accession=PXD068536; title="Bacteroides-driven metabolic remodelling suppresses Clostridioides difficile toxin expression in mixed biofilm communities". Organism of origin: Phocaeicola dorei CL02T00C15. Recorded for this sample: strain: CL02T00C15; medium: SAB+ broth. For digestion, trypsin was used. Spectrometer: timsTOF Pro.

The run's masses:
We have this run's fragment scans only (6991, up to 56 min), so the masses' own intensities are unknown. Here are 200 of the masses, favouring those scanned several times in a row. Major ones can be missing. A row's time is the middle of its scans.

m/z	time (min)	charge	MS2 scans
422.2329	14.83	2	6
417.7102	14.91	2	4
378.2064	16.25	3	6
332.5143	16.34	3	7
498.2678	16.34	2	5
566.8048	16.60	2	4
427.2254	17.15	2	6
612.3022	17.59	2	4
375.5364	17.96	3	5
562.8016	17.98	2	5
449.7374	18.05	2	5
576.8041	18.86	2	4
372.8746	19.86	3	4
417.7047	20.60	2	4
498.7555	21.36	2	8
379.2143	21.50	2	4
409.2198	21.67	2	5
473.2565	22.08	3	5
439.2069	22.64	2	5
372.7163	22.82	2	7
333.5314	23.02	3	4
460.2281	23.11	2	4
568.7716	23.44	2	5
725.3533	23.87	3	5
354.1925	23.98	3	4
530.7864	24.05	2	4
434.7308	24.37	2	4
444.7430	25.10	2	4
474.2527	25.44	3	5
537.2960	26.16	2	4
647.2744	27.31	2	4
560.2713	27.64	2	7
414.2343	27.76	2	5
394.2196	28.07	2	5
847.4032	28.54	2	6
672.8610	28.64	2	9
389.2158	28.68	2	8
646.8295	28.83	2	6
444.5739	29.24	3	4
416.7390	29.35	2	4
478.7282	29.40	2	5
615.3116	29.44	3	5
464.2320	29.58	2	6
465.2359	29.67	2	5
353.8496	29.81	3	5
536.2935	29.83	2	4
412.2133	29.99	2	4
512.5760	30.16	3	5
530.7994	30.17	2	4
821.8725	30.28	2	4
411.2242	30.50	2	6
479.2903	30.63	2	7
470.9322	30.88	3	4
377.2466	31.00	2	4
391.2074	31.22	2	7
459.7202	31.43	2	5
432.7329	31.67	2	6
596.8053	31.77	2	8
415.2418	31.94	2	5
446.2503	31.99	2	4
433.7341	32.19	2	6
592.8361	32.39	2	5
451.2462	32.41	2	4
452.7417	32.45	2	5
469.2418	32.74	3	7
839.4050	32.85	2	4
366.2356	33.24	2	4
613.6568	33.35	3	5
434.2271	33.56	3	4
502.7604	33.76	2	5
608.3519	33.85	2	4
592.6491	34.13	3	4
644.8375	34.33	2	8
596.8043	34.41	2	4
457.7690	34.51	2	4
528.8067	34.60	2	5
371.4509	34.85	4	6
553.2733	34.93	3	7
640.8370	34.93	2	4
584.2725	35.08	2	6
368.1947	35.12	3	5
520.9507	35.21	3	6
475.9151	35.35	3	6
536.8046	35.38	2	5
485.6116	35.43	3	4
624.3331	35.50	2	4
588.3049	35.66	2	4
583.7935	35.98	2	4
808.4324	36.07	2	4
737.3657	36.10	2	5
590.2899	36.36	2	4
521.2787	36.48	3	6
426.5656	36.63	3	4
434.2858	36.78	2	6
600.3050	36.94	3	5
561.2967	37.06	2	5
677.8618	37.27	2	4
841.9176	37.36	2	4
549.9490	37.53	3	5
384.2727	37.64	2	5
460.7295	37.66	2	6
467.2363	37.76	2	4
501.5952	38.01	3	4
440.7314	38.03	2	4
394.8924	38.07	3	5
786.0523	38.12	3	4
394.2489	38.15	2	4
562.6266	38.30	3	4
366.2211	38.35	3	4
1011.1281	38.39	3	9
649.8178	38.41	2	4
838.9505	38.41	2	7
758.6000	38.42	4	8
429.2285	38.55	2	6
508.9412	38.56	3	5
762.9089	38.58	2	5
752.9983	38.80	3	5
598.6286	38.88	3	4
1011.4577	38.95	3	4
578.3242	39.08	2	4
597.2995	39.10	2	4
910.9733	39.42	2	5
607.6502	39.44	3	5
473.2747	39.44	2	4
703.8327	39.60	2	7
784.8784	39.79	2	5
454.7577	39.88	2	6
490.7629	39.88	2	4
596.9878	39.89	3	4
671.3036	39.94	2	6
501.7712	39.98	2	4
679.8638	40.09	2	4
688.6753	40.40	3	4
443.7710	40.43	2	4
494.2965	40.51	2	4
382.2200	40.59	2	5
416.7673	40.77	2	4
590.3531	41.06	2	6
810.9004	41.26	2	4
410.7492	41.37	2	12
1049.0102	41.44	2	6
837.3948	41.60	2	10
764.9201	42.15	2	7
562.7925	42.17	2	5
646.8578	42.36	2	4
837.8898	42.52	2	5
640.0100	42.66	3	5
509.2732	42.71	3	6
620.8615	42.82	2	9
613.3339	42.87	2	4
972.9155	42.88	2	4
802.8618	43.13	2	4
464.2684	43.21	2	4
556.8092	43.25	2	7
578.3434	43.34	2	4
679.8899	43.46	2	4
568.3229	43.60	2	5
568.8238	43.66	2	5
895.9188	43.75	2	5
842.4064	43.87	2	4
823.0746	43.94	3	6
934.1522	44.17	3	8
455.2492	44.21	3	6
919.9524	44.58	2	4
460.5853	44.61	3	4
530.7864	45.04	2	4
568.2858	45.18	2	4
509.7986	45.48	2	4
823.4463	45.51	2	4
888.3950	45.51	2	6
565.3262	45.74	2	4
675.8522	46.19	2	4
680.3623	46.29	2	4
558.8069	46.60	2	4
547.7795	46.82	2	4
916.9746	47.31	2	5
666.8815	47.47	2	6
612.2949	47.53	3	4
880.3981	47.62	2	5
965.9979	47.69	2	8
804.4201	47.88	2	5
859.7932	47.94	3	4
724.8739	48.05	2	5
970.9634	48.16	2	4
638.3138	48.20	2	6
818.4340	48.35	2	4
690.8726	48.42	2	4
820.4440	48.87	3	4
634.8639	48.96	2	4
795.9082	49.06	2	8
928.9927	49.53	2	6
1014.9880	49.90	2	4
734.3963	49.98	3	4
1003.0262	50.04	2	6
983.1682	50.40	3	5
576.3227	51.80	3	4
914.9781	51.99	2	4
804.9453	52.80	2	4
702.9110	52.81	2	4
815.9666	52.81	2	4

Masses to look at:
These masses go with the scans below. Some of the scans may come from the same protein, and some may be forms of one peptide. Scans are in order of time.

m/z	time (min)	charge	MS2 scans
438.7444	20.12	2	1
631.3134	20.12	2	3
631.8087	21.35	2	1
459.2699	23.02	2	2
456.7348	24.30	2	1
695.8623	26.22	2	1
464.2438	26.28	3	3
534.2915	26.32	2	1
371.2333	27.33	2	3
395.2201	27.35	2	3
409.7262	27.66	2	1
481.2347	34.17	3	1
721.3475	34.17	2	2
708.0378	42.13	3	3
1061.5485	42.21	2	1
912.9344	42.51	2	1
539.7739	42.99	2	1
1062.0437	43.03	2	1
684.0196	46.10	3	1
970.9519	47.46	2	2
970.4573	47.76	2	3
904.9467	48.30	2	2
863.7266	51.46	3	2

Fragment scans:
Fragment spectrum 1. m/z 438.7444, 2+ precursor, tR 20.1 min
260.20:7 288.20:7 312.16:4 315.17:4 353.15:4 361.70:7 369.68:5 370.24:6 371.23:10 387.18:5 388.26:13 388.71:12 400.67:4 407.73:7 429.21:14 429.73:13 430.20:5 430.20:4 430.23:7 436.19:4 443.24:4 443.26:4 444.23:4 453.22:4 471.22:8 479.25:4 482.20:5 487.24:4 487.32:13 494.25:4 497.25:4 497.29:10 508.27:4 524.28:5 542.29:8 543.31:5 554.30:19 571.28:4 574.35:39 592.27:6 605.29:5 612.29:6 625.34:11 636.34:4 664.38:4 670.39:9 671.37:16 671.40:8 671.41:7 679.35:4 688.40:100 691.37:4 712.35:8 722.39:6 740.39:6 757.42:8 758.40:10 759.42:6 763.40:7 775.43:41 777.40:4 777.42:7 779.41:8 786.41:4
Interpreted peaks: 688.40 = y6, 775.43 = y7, 574.35 = y5, 671.37 = y6-NH3, 429.21 = internal NSVQ, 429.73 = precursor-H2O^2+, 487.32 = y4, 388.26 = y3, 371.23 = y3-NH3, 758.40 = y7-NH3, 670.39 = y6-H2O, 757.42 = y7-H2O, 471.22 = b5-H2O, 260.20 = y2, 430.23 = precursor-NH3^2+, 370.24 = y3-H2O, 315.17 = internal SVQ
Likeliest peptide: TSNSVQIK
Confidence: 99%
Protein: Protein BatD (CE91St7_37010, A0AA37KMF0)

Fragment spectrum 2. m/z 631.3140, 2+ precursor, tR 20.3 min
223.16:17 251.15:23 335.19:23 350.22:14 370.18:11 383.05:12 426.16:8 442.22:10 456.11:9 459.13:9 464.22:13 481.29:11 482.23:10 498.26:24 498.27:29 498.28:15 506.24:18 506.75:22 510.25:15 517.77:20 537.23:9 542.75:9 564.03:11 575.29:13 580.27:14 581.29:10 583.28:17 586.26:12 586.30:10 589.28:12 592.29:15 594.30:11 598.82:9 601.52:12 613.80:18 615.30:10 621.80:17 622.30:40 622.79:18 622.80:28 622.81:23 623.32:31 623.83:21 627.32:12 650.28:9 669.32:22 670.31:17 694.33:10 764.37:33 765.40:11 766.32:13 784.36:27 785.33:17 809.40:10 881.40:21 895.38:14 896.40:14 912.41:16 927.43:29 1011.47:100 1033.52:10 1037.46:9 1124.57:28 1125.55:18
Interpreted peaks: 1011.47 = y9, 622.30 = precursor-H2O^2+, 764.37 = b7, 927.43 = b8, 1124.57 = y10, 622.80 = precursor-NH3^2+, 784.36 = y7, 498.26 = y4, 251.15 = b2, 335.19 = y3, 669.32 = y6, 506.24 = y9^2+, 912.41 = y8, 895.38 = y8-NH3, 350.22 = b3, 575.29 = b5-H2O, 464.22 = b8^2+
Likeliest peptide: HLVQDGNYTSK
Confidence: 99%
Protein: DUF4374 domain-containing protein (QNN11_04195, A0AA95HMH8)

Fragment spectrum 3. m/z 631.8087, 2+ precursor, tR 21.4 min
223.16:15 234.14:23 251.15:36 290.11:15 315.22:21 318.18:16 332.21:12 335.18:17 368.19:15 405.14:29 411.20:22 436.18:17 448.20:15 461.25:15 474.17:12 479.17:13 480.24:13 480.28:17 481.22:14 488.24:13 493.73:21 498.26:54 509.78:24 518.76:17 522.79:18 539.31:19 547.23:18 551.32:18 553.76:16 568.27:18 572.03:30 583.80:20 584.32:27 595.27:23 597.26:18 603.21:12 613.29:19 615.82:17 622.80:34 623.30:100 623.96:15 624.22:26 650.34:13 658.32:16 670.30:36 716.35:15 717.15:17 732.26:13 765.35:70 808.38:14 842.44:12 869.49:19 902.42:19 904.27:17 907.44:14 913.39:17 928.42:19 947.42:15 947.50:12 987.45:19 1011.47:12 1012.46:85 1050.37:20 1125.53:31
Relative to scan 2, this peptide measures about 0.99 Da heavier. The peaks in common include that scan's b2 and y4. Shifted by that mass: scan 2's b7 to 765.35, b8 to 928.42, y6 to 670.30, y8 to 913.39, y9 to 1012.46.
Interpreted peaks: 623.30 = precursor-NH3^2+, 1012.46 = y9, 765.35 = b7, 498.26 = y4, 670.30 = y6, 251.15 = b2, 622.80 = precursor-H2O^2+, 1125.53 = y10, 595.27 = y5-H2O, 234.14 = y2, 613.29 = y5, 928.42 = b8, 913.39 = y8, 448.20 = y8-H2O^2+, 223.16 = a2, 461.25 = b4-NH3, 480.24 = y4-H2O, 1011.47 = b9-H2O, 332.21 = b3-H2O
Likeliest peptide: HLVQDGN(+0.98)YTSK
Confidence: 99%
Protein: DUF4374 domain-containing protein (QNN11_04195, A0AA95HMH8)

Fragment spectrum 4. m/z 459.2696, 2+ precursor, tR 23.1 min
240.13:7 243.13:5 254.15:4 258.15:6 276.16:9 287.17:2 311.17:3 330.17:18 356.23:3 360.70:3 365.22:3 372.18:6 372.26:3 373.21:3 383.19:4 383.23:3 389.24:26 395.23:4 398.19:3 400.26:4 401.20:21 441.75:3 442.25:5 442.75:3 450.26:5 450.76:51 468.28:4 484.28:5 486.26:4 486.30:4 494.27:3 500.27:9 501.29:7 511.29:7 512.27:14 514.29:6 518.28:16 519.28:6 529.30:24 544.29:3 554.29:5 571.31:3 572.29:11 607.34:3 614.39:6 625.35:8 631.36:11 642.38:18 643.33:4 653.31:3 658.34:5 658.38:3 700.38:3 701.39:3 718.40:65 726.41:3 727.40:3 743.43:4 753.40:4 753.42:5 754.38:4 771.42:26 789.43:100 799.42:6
Interpreted peaks: 789.43 = y7, 718.40 = y6, 450.76 = precursor-NH3^2+, 389.24 = y3, 771.42 = b7, 529.30 = b5, 401.20 = internal ASLE, 330.17 = internal SLE, 642.38 = b6, 518.28 = y4, 512.27 = b5-NH3, 631.36 = y5, 276.16 = y2, 500.27 = y4-H2O, 625.35 = b6-NH3, 511.29 = b5-H2O, 258.15 = y2-H2O, 614.39 = a6, 372.18 = internal ELE, 243.13 = internal LE, 753.42 = b7-H2O, 450.26 = precursor-H2O^2+, 400.26 = b4, 754.38 = b7-NH3, 743.43 = a7, 383.23 = b4-NH3, 372.26 = a4, 700.38 = y6-H2O, 287.17 = b3
Likeliest peptide: KASLELEK
Confidence: 65%
Competing matches: KASLEIEK, 35%
The sequence fits with Ile and with Leu.
Protein: Histone H1 (CE91St7_31590, A0A076J7J6)

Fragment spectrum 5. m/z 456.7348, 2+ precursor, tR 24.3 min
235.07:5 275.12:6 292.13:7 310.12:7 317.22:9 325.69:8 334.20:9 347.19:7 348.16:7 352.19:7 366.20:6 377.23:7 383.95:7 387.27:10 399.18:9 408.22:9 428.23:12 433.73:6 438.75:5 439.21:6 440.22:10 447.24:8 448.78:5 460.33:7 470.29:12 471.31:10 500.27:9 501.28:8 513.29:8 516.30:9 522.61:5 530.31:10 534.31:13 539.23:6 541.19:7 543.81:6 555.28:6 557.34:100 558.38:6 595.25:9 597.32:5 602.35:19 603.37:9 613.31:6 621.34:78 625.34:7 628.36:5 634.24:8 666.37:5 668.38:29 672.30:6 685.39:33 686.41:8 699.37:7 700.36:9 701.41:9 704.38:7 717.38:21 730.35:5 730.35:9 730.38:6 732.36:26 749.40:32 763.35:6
Interpreted peaks: 557.34 = y5-CH4SO, 621.34 = y5, 749.40 = y6, 732.36 = y6-NH3, 534.31 = y4, 387.27 = y3, 348.16 = internal SM(+15.99)I, 292.13 = b2
Likeliest peptide: YQSM(+15.99)IVR
Confidence: 98%
Protein: DUF4374 domain-containing protein (QNN11_04195, A0AA95HMH8)

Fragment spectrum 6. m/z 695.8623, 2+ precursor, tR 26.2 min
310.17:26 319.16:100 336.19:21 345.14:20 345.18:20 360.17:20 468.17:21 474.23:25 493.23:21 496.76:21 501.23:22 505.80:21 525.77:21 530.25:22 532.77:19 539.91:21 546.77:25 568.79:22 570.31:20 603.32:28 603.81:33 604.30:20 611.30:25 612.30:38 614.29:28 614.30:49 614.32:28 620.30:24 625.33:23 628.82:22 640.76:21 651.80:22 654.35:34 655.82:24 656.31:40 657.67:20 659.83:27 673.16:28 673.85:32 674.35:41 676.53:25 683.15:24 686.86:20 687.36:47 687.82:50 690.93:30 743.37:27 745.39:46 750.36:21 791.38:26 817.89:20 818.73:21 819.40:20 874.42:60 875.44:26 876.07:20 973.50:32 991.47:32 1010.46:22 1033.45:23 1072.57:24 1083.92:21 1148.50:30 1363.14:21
Interpreted peaks: 319.16 = y3, 874.42 = b8, 745.39 = b7, 973.50 = b9, 614.29 = b6-H2O, 474.23 = b4, 1072.57 = b10, 345.18 = b3, 686.86 = precursor-H2O^2+
Likeliest peptide: SRTETGIEVVGDK
Confidence: 99%
Protein: DUF4374 domain-containing protein (QNN11_04195, A0AA95HMH8)

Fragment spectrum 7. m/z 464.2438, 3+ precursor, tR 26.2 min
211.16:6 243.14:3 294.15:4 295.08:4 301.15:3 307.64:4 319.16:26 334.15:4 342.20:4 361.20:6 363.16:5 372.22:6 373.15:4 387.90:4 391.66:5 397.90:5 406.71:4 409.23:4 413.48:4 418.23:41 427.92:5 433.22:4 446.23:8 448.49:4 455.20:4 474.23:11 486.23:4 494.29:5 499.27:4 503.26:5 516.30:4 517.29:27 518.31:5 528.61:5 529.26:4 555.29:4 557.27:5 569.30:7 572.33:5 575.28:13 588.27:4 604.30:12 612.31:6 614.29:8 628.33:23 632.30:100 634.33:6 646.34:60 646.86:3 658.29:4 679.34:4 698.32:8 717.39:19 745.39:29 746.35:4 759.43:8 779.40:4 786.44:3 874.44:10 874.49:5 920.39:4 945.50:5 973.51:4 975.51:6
The same neutral mass as scan 6, at another charge and at about the same time. Recurring here: that scan's b4, b7, b8, b9 and y3.
Interpreted peaks: 632.30 = b6, 646.34 = y6, 418.23 = y4, 745.39 = b7, 517.29 = y5, 319.16 = y3, 628.33 = y6-H2O, 575.28 = b5, 604.30 = a6, 474.23 = b4, 874.44 = b8, 446.23 = a4, 614.29 = b6-H2O, 759.43 = y7, 557.27 = b5-H2O, 945.50 = a9, 973.51 = b9, 342.20 = internal IEV, 243.14 = internal IE, 301.15 = y3-H2O
Likeliest peptide: SRTETGIEVVGDK
Confidence: 99%
Protein: DUF4374 domain-containing protein (QNN11_04195, A0AA95HMH8)

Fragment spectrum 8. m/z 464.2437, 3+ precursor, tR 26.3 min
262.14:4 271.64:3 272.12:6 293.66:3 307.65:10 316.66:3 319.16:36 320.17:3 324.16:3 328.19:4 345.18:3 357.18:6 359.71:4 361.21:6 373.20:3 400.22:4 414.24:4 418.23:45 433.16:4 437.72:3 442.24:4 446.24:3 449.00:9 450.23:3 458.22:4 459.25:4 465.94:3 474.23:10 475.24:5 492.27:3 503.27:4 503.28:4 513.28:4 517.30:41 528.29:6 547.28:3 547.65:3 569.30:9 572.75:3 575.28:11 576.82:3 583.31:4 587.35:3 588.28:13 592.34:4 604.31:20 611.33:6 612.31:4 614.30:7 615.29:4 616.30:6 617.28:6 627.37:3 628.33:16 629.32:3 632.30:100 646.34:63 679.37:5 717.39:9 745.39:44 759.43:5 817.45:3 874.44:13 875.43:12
Same precursor as scan 7 and at about the same time. The peaks in common include scan 7's b6, b7, b8, y3, y4, y5, y6 and y7.
Interpreted peaks: 632.30 = b6, 646.34 = y6, 418.23 = y4, 745.39 = b7, 517.30 = y5, 319.16 = y3, 604.31 = a6, 628.33 = y6-H2O, 874.44 = b8, 575.28 = b5, 474.23 = b4, 307.65 = b6-H2O^2+, 717.39 = a7, 614.30 = b6-H2O, 272.12 = internal VGD, 759.43 = y7, 262.14 = y2, 400.22 = y4-H2O, 459.25 = y9^2+, 328.19 = internal EVV, 316.66 = b6^2+, 446.24 = a4, 345.18 = b3, 437.72 = b8^2+, 629.32 = y6-NH3, 373.20 = b7^2+
Likeliest peptide: SRTETGIEVVGDK
Confidence: 99%
Protein: DUF4374 domain-containing protein (QNN11_04195, A0AA95HMH8)

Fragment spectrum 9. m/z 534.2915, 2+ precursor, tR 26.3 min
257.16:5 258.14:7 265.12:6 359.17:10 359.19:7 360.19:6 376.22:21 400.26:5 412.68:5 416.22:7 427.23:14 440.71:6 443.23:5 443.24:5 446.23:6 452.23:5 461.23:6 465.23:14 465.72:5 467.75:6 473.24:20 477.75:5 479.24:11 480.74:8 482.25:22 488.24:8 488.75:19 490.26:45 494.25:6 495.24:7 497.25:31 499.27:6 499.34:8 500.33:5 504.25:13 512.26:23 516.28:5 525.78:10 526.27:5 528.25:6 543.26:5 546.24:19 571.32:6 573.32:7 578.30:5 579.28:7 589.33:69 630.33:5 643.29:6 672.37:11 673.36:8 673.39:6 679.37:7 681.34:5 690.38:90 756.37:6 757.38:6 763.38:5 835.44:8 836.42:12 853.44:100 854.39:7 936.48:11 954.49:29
Interpreted peaks: 853.44 = y7, 690.38 = y6, 589.33 = y5, 490.26 = y4, 954.49 = y8, 376.22 = y3, 473.24 = y4-NH3, 427.23 = y7^2+, 465.23 = internal TYTV, 836.42 = y7-NH3, 672.37 = y6-H2O, 936.48 = y8-H2O, 673.36 = y6-NH3, 835.44 = y7-H2O, 258.14 = y2-NH3, 416.22 = internal TVNT, 265.12 = internal TY, 571.32 = y5-H2O, 360.19 = b3-H2O, 257.16 = y2-H2O, 477.75 = y8^2+, 443.23 = internal VNTQ
Likeliest peptide: LTYTVNTQK
Confidence: 99%
Protein: Protein BatD (CE91St7_37010, A0AA37KMF0)

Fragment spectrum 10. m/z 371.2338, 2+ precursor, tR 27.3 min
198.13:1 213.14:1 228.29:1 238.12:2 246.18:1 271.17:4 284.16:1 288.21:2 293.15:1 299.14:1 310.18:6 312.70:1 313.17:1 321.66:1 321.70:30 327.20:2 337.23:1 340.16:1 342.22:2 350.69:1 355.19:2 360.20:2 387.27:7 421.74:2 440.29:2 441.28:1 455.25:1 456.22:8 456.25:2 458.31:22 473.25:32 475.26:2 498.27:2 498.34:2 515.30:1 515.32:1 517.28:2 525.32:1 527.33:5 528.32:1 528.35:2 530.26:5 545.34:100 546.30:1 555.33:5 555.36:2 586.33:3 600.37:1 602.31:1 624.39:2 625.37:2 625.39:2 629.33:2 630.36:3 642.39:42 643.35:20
Interpreted peaks: 545.34 = y5, 642.39 = y6, 321.70 = y6^2+, 458.31 = y4, 387.27 = y3, 527.33 = y5-H2O, 271.17 = y2-NH3, 355.19 = b4, 327.20 = a4, 284.16 = b3, 441.28 = y4-NH3, 312.70 = y6-H2O^2+
Likeliest peptide: VPSAVLR
Confidence: 99%
Protein: DUF4374 domain-containing protein (QNN11_04195, A0AA95HMH8)

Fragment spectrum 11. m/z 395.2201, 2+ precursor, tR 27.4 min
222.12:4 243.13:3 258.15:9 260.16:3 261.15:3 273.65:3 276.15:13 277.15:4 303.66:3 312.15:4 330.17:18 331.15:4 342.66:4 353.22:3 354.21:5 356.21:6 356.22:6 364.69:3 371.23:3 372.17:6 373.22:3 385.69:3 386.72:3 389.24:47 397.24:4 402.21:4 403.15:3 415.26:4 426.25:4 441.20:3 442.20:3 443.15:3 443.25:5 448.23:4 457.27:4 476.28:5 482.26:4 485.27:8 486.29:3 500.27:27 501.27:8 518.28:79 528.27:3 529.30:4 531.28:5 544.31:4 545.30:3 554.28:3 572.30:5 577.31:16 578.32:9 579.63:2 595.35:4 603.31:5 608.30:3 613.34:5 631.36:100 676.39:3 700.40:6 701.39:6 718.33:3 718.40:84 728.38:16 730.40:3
Interpreted peaks: 631.36 = y5, 718.40 = y6, 518.28 = y4, 389.24 = y3, 500.27 = y4-H2O, 330.17 = internal SLE, 276.15 = y2, 258.15 = y2-H2O, 356.22 = internal LEL, 372.17 = internal ELE, 443.25 = internal SLEL, 312.15 = internal SLE-H2O, 243.13 = internal LE, 371.23 = y3-H2O
Likeliest peptide: ASLELEK
Confidence: 65%
Competing matches: ASLEIEK, 35%
The sequence fits with Ile and with Leu.
Protein: Histone H1 (CE91St7_31590, A0A076J7J6)

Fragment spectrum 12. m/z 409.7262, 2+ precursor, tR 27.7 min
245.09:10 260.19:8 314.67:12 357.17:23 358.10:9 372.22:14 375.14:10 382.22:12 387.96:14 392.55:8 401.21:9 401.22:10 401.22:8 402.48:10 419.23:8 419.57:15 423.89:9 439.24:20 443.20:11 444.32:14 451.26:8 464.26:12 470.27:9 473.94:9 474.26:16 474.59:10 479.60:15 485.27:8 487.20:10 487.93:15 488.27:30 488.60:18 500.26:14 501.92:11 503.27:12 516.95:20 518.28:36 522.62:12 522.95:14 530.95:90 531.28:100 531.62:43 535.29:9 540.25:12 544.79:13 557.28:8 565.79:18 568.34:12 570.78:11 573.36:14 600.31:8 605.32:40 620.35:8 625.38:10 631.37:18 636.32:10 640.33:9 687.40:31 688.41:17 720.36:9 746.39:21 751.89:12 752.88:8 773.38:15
Interpreted peaks: 687.40 = y6, 573.36 = y5, 444.32 = y4, 401.22 = precursor-NH3^2+, 375.14 = b3, 358.10 = b3-NH3
Likeliest peptide: MNELIAK
Confidence: 90%
Protein: Histone H1 (CE91St7_31590, A0A076J7J6)

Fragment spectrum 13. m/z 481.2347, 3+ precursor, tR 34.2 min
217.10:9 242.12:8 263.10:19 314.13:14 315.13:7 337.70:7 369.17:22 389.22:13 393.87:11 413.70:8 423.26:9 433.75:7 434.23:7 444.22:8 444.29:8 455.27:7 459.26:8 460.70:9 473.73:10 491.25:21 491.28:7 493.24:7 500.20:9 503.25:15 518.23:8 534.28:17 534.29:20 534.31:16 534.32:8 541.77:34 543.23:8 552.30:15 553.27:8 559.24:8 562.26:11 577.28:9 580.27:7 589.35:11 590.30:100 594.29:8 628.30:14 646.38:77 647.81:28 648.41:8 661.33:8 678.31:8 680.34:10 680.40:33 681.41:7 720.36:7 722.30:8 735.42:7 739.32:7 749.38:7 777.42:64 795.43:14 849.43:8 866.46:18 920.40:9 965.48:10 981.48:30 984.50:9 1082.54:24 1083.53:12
Interpreted peaks: 590.30 = y10^2+, 777.42 = y6-H2O, 541.77 = y9^2+, 680.40 = y5, 981.48 = y8, 647.81 = y11^2+, 1082.54 = y9, 491.25 = y8^2+, 534.29 = y4-H2O, 263.10 = b2, 866.46 = y7, 552.30 = y4, 628.30 = internal PTDADK, 314.13 = internal DPT, 795.43 = y6, 389.22 = y6-H2O^2+, 423.26 = y3, 500.20 = internal PTDAD, 849.43 = y7-NH3
Likeliest peptide: FDPTDADKEYLK
Confidence: 99%
Protein: DUF4374 domain-containing protein (QNN11_04195, A0AA95HMH8)

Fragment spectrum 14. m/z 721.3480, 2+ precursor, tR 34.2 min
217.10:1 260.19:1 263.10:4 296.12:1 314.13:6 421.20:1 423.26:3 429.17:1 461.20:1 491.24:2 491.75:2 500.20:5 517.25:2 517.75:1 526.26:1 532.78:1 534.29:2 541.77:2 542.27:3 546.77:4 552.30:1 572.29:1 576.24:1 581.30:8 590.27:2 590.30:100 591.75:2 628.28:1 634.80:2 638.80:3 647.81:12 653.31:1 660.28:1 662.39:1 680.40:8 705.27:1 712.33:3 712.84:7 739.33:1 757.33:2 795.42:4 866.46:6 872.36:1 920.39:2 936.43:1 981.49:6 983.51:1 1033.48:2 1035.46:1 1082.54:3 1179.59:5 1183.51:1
Same neutral mass as scan 13, in a different charge state and at about the same time. Recurring here: that scan's y6, y7, y8, y8^2+, y9, y9^2+, y10^2+ and y11^2+.
Interpreted peaks: 590.30 = y10^2+, 647.81 = y11^2+, 680.40 = y5, 581.30 = y10-H2O^2+, 712.84 = precursor-NH3^2+, 314.13 = internal DPT, 981.49 = y8, 866.46 = y7, 500.20 = internal PTDAD, 1179.59 = y10, 263.10 = b2, 795.42 = y6, 1082.54 = y9, 542.27 = y9^2+ isotope, 712.33 = precursor-H2O^2+, 423.26 = y3, 638.80 = y11-H2O^2+, 541.77 = y9^2+, 591.75 = b10^2+, 534.29 = y4-H2O, 491.24 = y8^2+, 552.30 = y4, 872.36 = b8-H2O, 296.12 = internal DPT-H2O, 260.19 = y2, 461.20 = b4, 662.39 = y5-H2O
Likeliest peptide: FDPTDADKEYLK
Confidence: 99%
Protein: DUF4374 domain-containing protein (QNN11_04195, A0AA95HMH8)

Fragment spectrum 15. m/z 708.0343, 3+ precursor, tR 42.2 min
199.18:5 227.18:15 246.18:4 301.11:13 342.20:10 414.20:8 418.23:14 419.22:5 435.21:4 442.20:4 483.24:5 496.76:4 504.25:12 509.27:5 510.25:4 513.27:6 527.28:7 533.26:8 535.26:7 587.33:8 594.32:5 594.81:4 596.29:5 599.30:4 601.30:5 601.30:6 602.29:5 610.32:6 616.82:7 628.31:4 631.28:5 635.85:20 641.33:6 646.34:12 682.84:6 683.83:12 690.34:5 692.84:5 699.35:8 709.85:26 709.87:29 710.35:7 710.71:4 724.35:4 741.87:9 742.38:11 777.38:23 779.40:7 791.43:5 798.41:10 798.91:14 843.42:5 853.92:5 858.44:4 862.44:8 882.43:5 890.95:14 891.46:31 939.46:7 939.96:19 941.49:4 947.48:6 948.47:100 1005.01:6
Interpreted peaks: 948.47 = y18^2+, 777.38 = y7, 939.96 = y18-NH3^2+, 227.18 = b2, 798.91 = y15^2+ isotope, 418.23 = y4, 890.95 = y17^2+, 301.11 = internal DGQ, 646.34 = y6, 683.83 = y13-NH3^2+, 742.38 = y14^2+ isotope, 342.20 = b3, 798.41 = y15^2+, 741.87 = y14^2+, 862.44 = y16^2+, 414.20 = internal IDGQ, 533.26 = y5, 939.46 = y18-H2O^2+, 527.28 = b5, 616.82 = b12^2+, 947.48 = y9, 1005.01 = y19^2+, 853.92 = y16-NH3^2+, 509.27 = b5-H2O, 199.18 = a2, 628.31 = y12^2+, 246.18 = y2, 510.25 = b5-NH3
Likeliest peptide: LIDGQLVQHGNGIMLDGDVK
Confidence: 99%
Protein: DUF4374 domain-containing protein (QNN11_04195, A0AA95HMH8)

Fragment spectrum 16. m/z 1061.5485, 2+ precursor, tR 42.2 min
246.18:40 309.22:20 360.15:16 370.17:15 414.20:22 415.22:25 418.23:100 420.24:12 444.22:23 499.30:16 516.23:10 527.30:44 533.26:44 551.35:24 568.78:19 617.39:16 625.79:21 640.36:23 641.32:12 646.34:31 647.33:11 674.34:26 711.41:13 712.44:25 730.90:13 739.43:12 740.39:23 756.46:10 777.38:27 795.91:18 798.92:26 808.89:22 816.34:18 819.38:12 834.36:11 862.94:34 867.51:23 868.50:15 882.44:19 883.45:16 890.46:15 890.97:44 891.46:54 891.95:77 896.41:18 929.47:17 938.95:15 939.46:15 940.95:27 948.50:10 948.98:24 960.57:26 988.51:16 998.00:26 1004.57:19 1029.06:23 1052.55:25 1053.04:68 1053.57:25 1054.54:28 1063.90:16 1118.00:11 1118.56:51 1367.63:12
The same neutral mass as scan 15, in a different charge state and at about the same time. Recurring here: that scan's y2, y4, y5, y6, y7 and y17^2+.
Interpreted peaks: 418.23 = y4, 1053.04 = precursor-NH3^2+, 1118.56 = y11, 533.26 = y5, 890.97 = y17^2+, 246.18 = y2, 646.34 = y6, 777.38 = y7, 1052.55 = precursor-H2O^2+, 640.36 = b6, 867.51 = b8, 414.20 = internal IDGQ, 1004.57 = b9, 882.44 = y17-NH3^2+, 929.47 = y9-H2O, 988.51 = b19^2+, 890.46 = y8, 938.95 = b18^2+, 939.46 = y18-H2O^2+, 739.43 = b7, 516.23 = y5-NH3
Likeliest peptide: LIDGQLVQHGNGIMLDGDVK
Confidence: 99%
Protein: DUF4374 domain-containing protein (QNN11_04195, A0AA95HMH8)

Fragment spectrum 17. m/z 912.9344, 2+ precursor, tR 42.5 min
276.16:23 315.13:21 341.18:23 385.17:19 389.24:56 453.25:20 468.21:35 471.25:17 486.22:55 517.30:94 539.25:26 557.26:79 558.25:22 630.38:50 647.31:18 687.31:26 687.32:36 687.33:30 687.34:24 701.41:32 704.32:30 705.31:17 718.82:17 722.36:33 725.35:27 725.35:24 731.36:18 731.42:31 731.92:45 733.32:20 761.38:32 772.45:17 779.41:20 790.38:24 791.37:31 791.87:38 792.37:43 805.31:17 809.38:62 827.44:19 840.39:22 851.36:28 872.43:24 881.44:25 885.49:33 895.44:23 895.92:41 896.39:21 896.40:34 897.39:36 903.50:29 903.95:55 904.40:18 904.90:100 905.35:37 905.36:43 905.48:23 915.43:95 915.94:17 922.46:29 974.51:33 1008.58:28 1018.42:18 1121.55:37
Interpreted peaks: 517.30 = y4, 557.26 = b5, 389.24 = y3, 903.95 = precursor-H2O^2+, 486.22 = b4, 630.38 = y5, 792.37 = y14^2+ isotope, 791.87 = y14^2+, 1121.55 = y10, 468.21 = b4-H2O, 974.51 = y9, 701.41 = y6, 704.32 = b6, 851.36 = b7, 539.25 = b5-H2O, 687.31 = b6-NH3, 276.16 = y2, 315.13 = internal NEA, 772.45 = y7
Likeliest peptide: ELNEAFM(+15.99)SDAALQIEK
Confidence: 99%
Protein: Histone H1 (CE91St7_31590, A0A076J7J6)

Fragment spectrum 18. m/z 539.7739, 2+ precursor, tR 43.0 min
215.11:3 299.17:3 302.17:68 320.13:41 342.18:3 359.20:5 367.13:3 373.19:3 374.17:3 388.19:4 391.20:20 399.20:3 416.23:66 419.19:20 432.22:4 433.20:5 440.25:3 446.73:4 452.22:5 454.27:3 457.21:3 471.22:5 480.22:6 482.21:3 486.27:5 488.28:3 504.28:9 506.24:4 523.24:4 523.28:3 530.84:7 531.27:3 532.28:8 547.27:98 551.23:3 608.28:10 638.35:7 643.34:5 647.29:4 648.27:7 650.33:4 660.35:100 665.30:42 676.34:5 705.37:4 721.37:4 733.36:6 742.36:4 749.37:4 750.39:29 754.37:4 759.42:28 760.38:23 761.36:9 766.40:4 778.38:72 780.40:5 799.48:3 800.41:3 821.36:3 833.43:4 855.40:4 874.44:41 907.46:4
Interpreted peaks: 660.35 = y6, 547.27 = y5, 416.23 = y4, 320.13 = b3, 874.44 = y8, 759.42 = y7, 419.19 = b4, 391.20 = a4, 504.28 = a5, 532.28 = b5, 359.20 = y3, 531.27 = precursor-NH3^2+, 399.20 = y4-NH3, 342.18 = y3-NH3
Likeliest peptide: GFDVLMGPSR
Confidence: 99%
Protein: Protein BatD (CE91St7_37010, A0AA37KMF0)

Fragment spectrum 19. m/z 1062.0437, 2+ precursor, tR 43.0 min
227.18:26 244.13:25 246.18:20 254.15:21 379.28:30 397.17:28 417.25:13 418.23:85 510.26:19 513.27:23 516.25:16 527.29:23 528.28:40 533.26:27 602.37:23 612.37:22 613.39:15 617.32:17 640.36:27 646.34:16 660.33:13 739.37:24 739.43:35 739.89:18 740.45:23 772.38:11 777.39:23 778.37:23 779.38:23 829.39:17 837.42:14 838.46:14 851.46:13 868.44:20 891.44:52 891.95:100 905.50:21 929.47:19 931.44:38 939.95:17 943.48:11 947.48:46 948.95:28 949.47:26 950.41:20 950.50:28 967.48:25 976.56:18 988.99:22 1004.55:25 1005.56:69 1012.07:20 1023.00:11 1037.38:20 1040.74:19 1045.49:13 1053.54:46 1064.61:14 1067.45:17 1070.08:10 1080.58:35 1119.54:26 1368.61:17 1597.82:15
Against scan 16, this peptide measures about 0.99 Da heavier. The peaks in common include that scan's b6, b7, b9, y2, y4, y5, y6 and y7. Shifted by that mass, divided by the ion's charge: scan 16's b19^2+ to 988.99, y11 to 1119.54.
Interpreted peaks: 891.95 = y17^2+ isotope, 418.23 = y4, 891.44 = y17^2+, 1053.54 = precursor-NH3^2+, 947.48 = y9, 739.43 = b7, 948.95 = y18^2+, 640.36 = b6, 533.26 = y5, 227.18 = b2, 1119.54 = y11, 1004.55 = b9, 739.37 = b14^2+, 777.39 = y7, 527.29 = b5, 612.37 = a6, 988.99 = b19^2+, 246.18 = y2, 510.26 = b5-NH3, 929.47 = y9-H2O, 976.56 = a9, 617.32 = b12^2+, 939.95 = y18-H2O^2+, 646.34 = y6, 1045.49 = y10-NH3
Likeliest peptide: LIDGQLVQHGN(+0.98)GIMLDGDVK
Confidence: 98%
Protein: DUF4374 domain-containing protein (QNN11_04195, A0AA95HMH8)

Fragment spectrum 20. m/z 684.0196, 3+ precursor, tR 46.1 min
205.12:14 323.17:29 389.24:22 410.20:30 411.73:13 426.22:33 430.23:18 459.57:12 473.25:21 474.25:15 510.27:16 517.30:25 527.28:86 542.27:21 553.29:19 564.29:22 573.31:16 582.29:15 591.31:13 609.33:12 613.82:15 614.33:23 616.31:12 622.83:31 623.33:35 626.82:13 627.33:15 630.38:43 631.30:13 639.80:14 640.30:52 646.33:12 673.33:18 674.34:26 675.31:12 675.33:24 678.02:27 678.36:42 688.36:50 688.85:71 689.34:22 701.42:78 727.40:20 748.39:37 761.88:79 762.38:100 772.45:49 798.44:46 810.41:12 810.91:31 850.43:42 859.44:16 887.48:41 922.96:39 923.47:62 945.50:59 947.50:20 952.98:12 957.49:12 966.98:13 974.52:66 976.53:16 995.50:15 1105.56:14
Relative to scan 17, this peptide measures about 225.18 Da heavier. The peaks in common include scan 17's y3, y4, y5, y6, y7 and y9.
Interpreted peaks: 701.42 = y6, 974.52 = y9, 945.50 = b8, 772.45 = y7, 798.44 = b7, 630.38 = y5, 678.36 = precursor-NH3^3+, 887.48 = y8, 678.02 = precursor-H2O^3+, 517.30 = y4, 675.33 = b12^2+, 389.24 = y3, 473.25 = b8^2+, 727.40 = b6, 553.29 = y10^2+, 582.29 = b10^2+, 639.80 = b11^2+, 1105.56 = y10, 631.30 = b11-NH3^2+, 626.82 = y11^2+, 646.33 = y17^3+, 957.49 = y9-NH3
Likeliest peptide: IKELNEAFMSDAALQIEK
Confidence: 99%
Protein: Histone H1 (CE91St7_31590, A0A076J7J6)

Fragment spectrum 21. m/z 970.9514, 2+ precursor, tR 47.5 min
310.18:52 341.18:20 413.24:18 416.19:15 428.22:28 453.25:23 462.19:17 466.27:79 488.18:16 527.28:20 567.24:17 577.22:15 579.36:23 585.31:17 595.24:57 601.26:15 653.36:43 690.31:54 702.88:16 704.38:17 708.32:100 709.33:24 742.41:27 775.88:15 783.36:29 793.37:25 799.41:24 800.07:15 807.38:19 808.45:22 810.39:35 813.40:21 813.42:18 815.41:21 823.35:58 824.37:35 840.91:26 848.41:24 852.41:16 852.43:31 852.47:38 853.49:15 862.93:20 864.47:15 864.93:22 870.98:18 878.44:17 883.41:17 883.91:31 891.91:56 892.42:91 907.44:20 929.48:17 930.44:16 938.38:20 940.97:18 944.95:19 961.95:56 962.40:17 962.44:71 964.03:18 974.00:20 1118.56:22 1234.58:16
Interpreted peaks: 708.32 = b7, 892.42 = y15^2+ isotope, 466.27 = y4, 962.44 = precursor-NH3^2+, 823.35 = b8, 595.24 = b6, 891.91 = y15^2+, 961.95 = precursor-H2O^2+, 690.31 = b7-H2O, 310.18 = y2, 810.39 = y14^2+, 883.91 = y15-NH3^2+ isotope, 742.41 = y6, 579.36 = y5, 1118.56 = y9, 938.38 = b9, 462.19 = b5-H2O, 883.41 = y15-NH3^2+, 577.22 = b6-H2O
Likeliest peptide: ASYGTDLDN(+0.98)NFYLGVYK
Confidence: 70%
Competing matches: ASYGTDLDNN(+0.98)FYLGVYK, 30%
The peaks do not settle the modification site.
Protein: DUF4374 domain-containing protein (QNN11_04195, A0AA95HMH8)

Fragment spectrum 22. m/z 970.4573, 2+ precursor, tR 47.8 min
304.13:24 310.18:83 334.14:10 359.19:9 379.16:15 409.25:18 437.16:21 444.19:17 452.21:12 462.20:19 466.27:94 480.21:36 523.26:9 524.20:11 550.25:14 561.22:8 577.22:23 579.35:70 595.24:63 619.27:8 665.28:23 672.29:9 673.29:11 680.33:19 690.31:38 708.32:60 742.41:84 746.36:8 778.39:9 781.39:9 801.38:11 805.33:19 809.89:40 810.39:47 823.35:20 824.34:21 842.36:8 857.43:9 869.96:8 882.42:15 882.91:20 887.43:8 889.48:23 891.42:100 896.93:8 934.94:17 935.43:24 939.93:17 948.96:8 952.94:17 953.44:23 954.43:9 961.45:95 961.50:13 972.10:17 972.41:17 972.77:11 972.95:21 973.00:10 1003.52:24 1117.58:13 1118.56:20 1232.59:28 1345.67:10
Interpreted peaks: 891.42 = y15^2+, 961.45 = precursor-H2O^2+, 466.27 = y4, 742.41 = y6, 310.18 = y2, 579.35 = y5, 595.24 = b6, 708.32 = b7, 810.39 = y14^2+ isotope, 809.89 = y14^2+, 690.31 = b7-H2O, 480.21 = b5, 1232.59 = y10, 1003.52 = y8, 304.13 = b3-H2O, 577.22 = b6-H2O, 889.48 = y7, 437.16 = internal YGTD, 882.91 = y15-NH3^2+, 823.35 = b8, 805.33 = b8-H2O, 680.33 = a7, 462.20 = b5-H2O, 409.25 = y3, 934.94 = y16^2+, 882.42 = y15-H2O^2+, 379.16 = b4, 1117.58 = y9, 801.38 = y14-NH3^2+, 1345.67 = y11, 781.39 = y13^2+
Likeliest peptide: ASYGTDLDNNFYLGVYK
Confidence: 99%
Protein: DUF4374 domain-containing protein (QNN11_04195, A0AA95HMH8)

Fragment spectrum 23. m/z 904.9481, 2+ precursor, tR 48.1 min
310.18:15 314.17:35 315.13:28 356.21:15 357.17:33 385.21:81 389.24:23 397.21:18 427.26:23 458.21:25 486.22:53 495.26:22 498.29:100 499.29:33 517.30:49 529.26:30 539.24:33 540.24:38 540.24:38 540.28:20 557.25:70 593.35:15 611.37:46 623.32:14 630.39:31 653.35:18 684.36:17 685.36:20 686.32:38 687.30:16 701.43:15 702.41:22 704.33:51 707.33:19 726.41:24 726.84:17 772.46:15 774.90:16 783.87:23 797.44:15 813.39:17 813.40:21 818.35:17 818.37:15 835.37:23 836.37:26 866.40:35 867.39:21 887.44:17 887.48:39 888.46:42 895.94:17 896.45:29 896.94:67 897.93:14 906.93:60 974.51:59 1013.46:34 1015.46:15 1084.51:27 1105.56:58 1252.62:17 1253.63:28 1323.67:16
Against scan 17, the neutral mass is about 15.97 Da lighter. Recurring here: that scan's b5, b6, y3, y4, y5, y6, y7 and y9. Shifted by that mass, divided by the ion's charge: that scan's y10 to 1105.56, y14^2+ to 783.87.
Interpreted peaks: 557.25 = b5, 974.51 = y9, 1105.56 = y10, 486.22 = b4, 704.33 = b6, 517.30 = y4, 887.48 = y8, 540.24 = b5-NH3, 686.32 = b6-H2O, 539.24 = b5-H2O, 499.29 = y4-H2O, 357.17 = b3, 630.39 = y5, 529.26 = a5, 783.87 = y14^2+, 389.24 = y3, 835.37 = b7, 818.35 = b7-NH3, 726.84 = y13^2+, 895.94 = precursor-H2O^2+, 1252.62 = y11, 687.30 = b6-NH3, 1323.67 = y12, 772.46 = y7, 701.43 = y6
Likeliest peptide: ELNEAFMSDAALQIEK
Confidence: 99%
Protein: Histone H1 (CE91St7_31590, A0A076J7J6)
Likely co-fragmented peptide: LAAEIIDAFNEQGGAYK (2+, m/z 905.46): 310.18 = y2, 385.21 = b4, 495.26 = y5, 498.29 = b5, 611.37 = b6, 623.32 = y6, 726.41 = b7, 797.44 = b8, 866.40 = y8, 1013.46 = y9, 1084.51 = y10

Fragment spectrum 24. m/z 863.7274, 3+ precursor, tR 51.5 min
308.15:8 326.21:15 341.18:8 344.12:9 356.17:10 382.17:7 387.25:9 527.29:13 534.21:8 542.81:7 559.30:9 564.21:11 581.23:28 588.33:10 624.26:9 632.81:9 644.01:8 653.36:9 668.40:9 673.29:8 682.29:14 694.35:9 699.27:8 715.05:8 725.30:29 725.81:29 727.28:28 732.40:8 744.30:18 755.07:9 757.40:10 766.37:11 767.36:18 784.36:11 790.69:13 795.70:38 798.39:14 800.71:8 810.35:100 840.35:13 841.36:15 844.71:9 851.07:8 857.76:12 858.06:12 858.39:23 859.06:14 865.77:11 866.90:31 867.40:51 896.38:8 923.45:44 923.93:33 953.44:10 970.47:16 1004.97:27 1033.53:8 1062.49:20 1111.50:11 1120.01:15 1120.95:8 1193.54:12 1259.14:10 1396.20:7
Interpreted peaks: 810.35 = y14^2+, 867.40 = y15^2+ isotope, 923.45 = y16^2+, 795.70 = y20^3+, 866.90 = y15^2+, 725.81 = y12^2+ isotope, 725.30 = y12^2+, 581.23 = b5, 727.28 = b6-NH3, 1004.97 = y17^2+, 858.39 = y15-NH3^2+, 1062.49 = y18^2+, 744.30 = b6, 970.47 = b8, 840.35 = b7-NH3, 858.06 = precursor-NH3^3+, 564.21 = b5-NH3, 953.44 = b8-NH3, 344.12 = internal DNN
Likeliest peptide: GFFNDYLLGLSDQAEDNNHYTR
Confidence: 90%
Protein: DUF4374 domain-containing protein (QNN11_04195, A0AA95HMH8)

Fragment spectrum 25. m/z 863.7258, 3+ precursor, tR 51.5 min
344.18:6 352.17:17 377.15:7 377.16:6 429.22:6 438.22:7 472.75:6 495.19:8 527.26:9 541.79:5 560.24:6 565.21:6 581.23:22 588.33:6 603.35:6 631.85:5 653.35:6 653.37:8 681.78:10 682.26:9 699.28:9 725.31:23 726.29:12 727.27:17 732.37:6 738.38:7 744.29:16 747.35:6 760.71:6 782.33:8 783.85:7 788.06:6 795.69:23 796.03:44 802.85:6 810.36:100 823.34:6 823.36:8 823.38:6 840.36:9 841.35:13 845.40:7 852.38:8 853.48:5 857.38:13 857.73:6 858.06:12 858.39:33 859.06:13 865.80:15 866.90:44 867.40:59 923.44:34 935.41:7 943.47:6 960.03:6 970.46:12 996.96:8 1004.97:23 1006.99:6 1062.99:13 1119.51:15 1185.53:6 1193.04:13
Same precursor as scan 24 and at about the same time. The peaks in common include that scan's b6, b8, y12^2+, y14^2+, y15^2+, y16^2+, y17^2+ and y20^3+.
Interpreted peaks: 810.36 = y14^2+, 867.40 = y15^2+ isotope, 796.03 = y20^3+ isotope, 866.90 = y15^2+, 923.44 = y16^2+, 858.39 = y15-NH3^2+, 795.69 = y20^3+, 1004.97 = y17^2+, 725.31 = y12^2+, 581.23 = b5, 727.27 = b6-NH3, 352.17 = b3, 744.29 = b6, 1119.51 = y19^2+, 857.38 = b7, 1193.04 = y20^2+, 858.06 = precursor-NH3^3+, 726.29 = b6-H2O, 970.46 = b8, 681.78 = y11^2+, 840.36 = b7-NH3, 560.24 = y9^2+, 857.73 = precursor-H2O^3+
Likeliest peptide: GFFNDYLLGLSDQAEDNNHYTR
Confidence: 90%
Protein: DUF4374 domain-containing protein (QNN11_04195, A0AA95HMH8)

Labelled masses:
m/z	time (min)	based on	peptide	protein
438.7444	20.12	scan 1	TSNSVQIK	Protein BatD (A0AA37KMF0)
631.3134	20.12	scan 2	HLVQDGNYTSK	DUF4374 domain-containing protein (A0AA95HMH8)
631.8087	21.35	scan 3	HLVQDGN(+0.98)YTSK	DUF4374 domain-containing protein (A0AA95HMH8)
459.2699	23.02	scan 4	KASLELEK (I or L uncertain)	Histone H1 (A0A076J7J6)
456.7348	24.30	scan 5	YQSM(+15.99)IVR	DUF4374 domain-containing protein (A0AA95HMH8)
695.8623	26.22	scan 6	SRTETGIEVVGDK	DUF4374 domain-containing protein (A0AA95HMH8)
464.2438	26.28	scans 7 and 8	SRTETGIEVVGDK	DUF4374 domain-containing protein (A0AA95HMH8)
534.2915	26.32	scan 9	LTYTVNTQK	Protein BatD (A0AA37KMF0)
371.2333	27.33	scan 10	VPSAVLR	DUF4374 domain-containing protein (A0AA95HMH8)
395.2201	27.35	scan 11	ASLELEK (I or L uncertain)	Histone H1 (A0A076J7J6)
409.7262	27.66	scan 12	MNELIAK	Histone H1 (A0A076J7J6)
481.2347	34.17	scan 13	FDPTDADKEYLK	DUF4374 domain-containing protein (A0AA95HMH8)
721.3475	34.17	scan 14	FDPTDADKEYLK	DUF4374 domain-containing protein (A0AA95HMH8)
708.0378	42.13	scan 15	LIDGQLVQHGNGIMLDGDVK	DUF4374 domain-containing protein (A0AA95HMH8)
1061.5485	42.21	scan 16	LIDGQLVQHGNGIMLDGDVK	DUF4374 domain-containing protein (A0AA95HMH8)
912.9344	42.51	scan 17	ELNEAFM(+15.99)SDAALQIEK	Histone H1 (A0A076J7J6)
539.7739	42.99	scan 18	GFDVLMGPSR	Protein BatD (A0AA37KMF0)
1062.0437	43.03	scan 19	LIDGQLVQHGN(+0.98)GIMLDGDVK	DUF4374 domain-containing protein (A0AA95HMH8)
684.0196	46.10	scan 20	IKELNEAFMSDAALQIEK	Histone H1 (A0A076J7J6)
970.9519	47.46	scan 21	ASYGTDLDN(+0.98)NFYLGVYK (site uncertain)	DUF4374 domain-containing protein (A0AA95HMH8)
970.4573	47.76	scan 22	ASYGTDLDNNFYLGVYK	DUF4374 domain-containing protein (A0AA95HMH8)
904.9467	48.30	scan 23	ELNEAFMSDAALQIEK	Histone H1 (A0A076J7J6)
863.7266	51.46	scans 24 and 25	GFFNDYLLGLSDQAEDNNHYTR	DUF4374 domain-containing protein (A0AA95HMH8)

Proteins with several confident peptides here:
- Scans 1, 9 and 18: 3 peptides of Protein BatD (CE91St7_37010, A0AA37KMF0). These scans cover residues 41-49, 60-69 and 117-124 of its 611 residues.
- Scans 2, 3, 5, 6, 7, 8, 10, 13, 14, 15, 16, 19, 21, 22, 24 and 25: 8 peptides of DUF4374 domain-containing protein (QNN11_04195, A0AA95HMH8). These scans cover residues 110-129, 132-153, 209-219, 227-262, 281-293 and 311-317 of its 459 residues.
- Scans 4, 11, 12, 17, 20 and 23: 5 peptides of Histone H1 (CE91St7_31590, A0A076J7J6). These scans cover residues 1-25 and 36-43 of its 57 residues.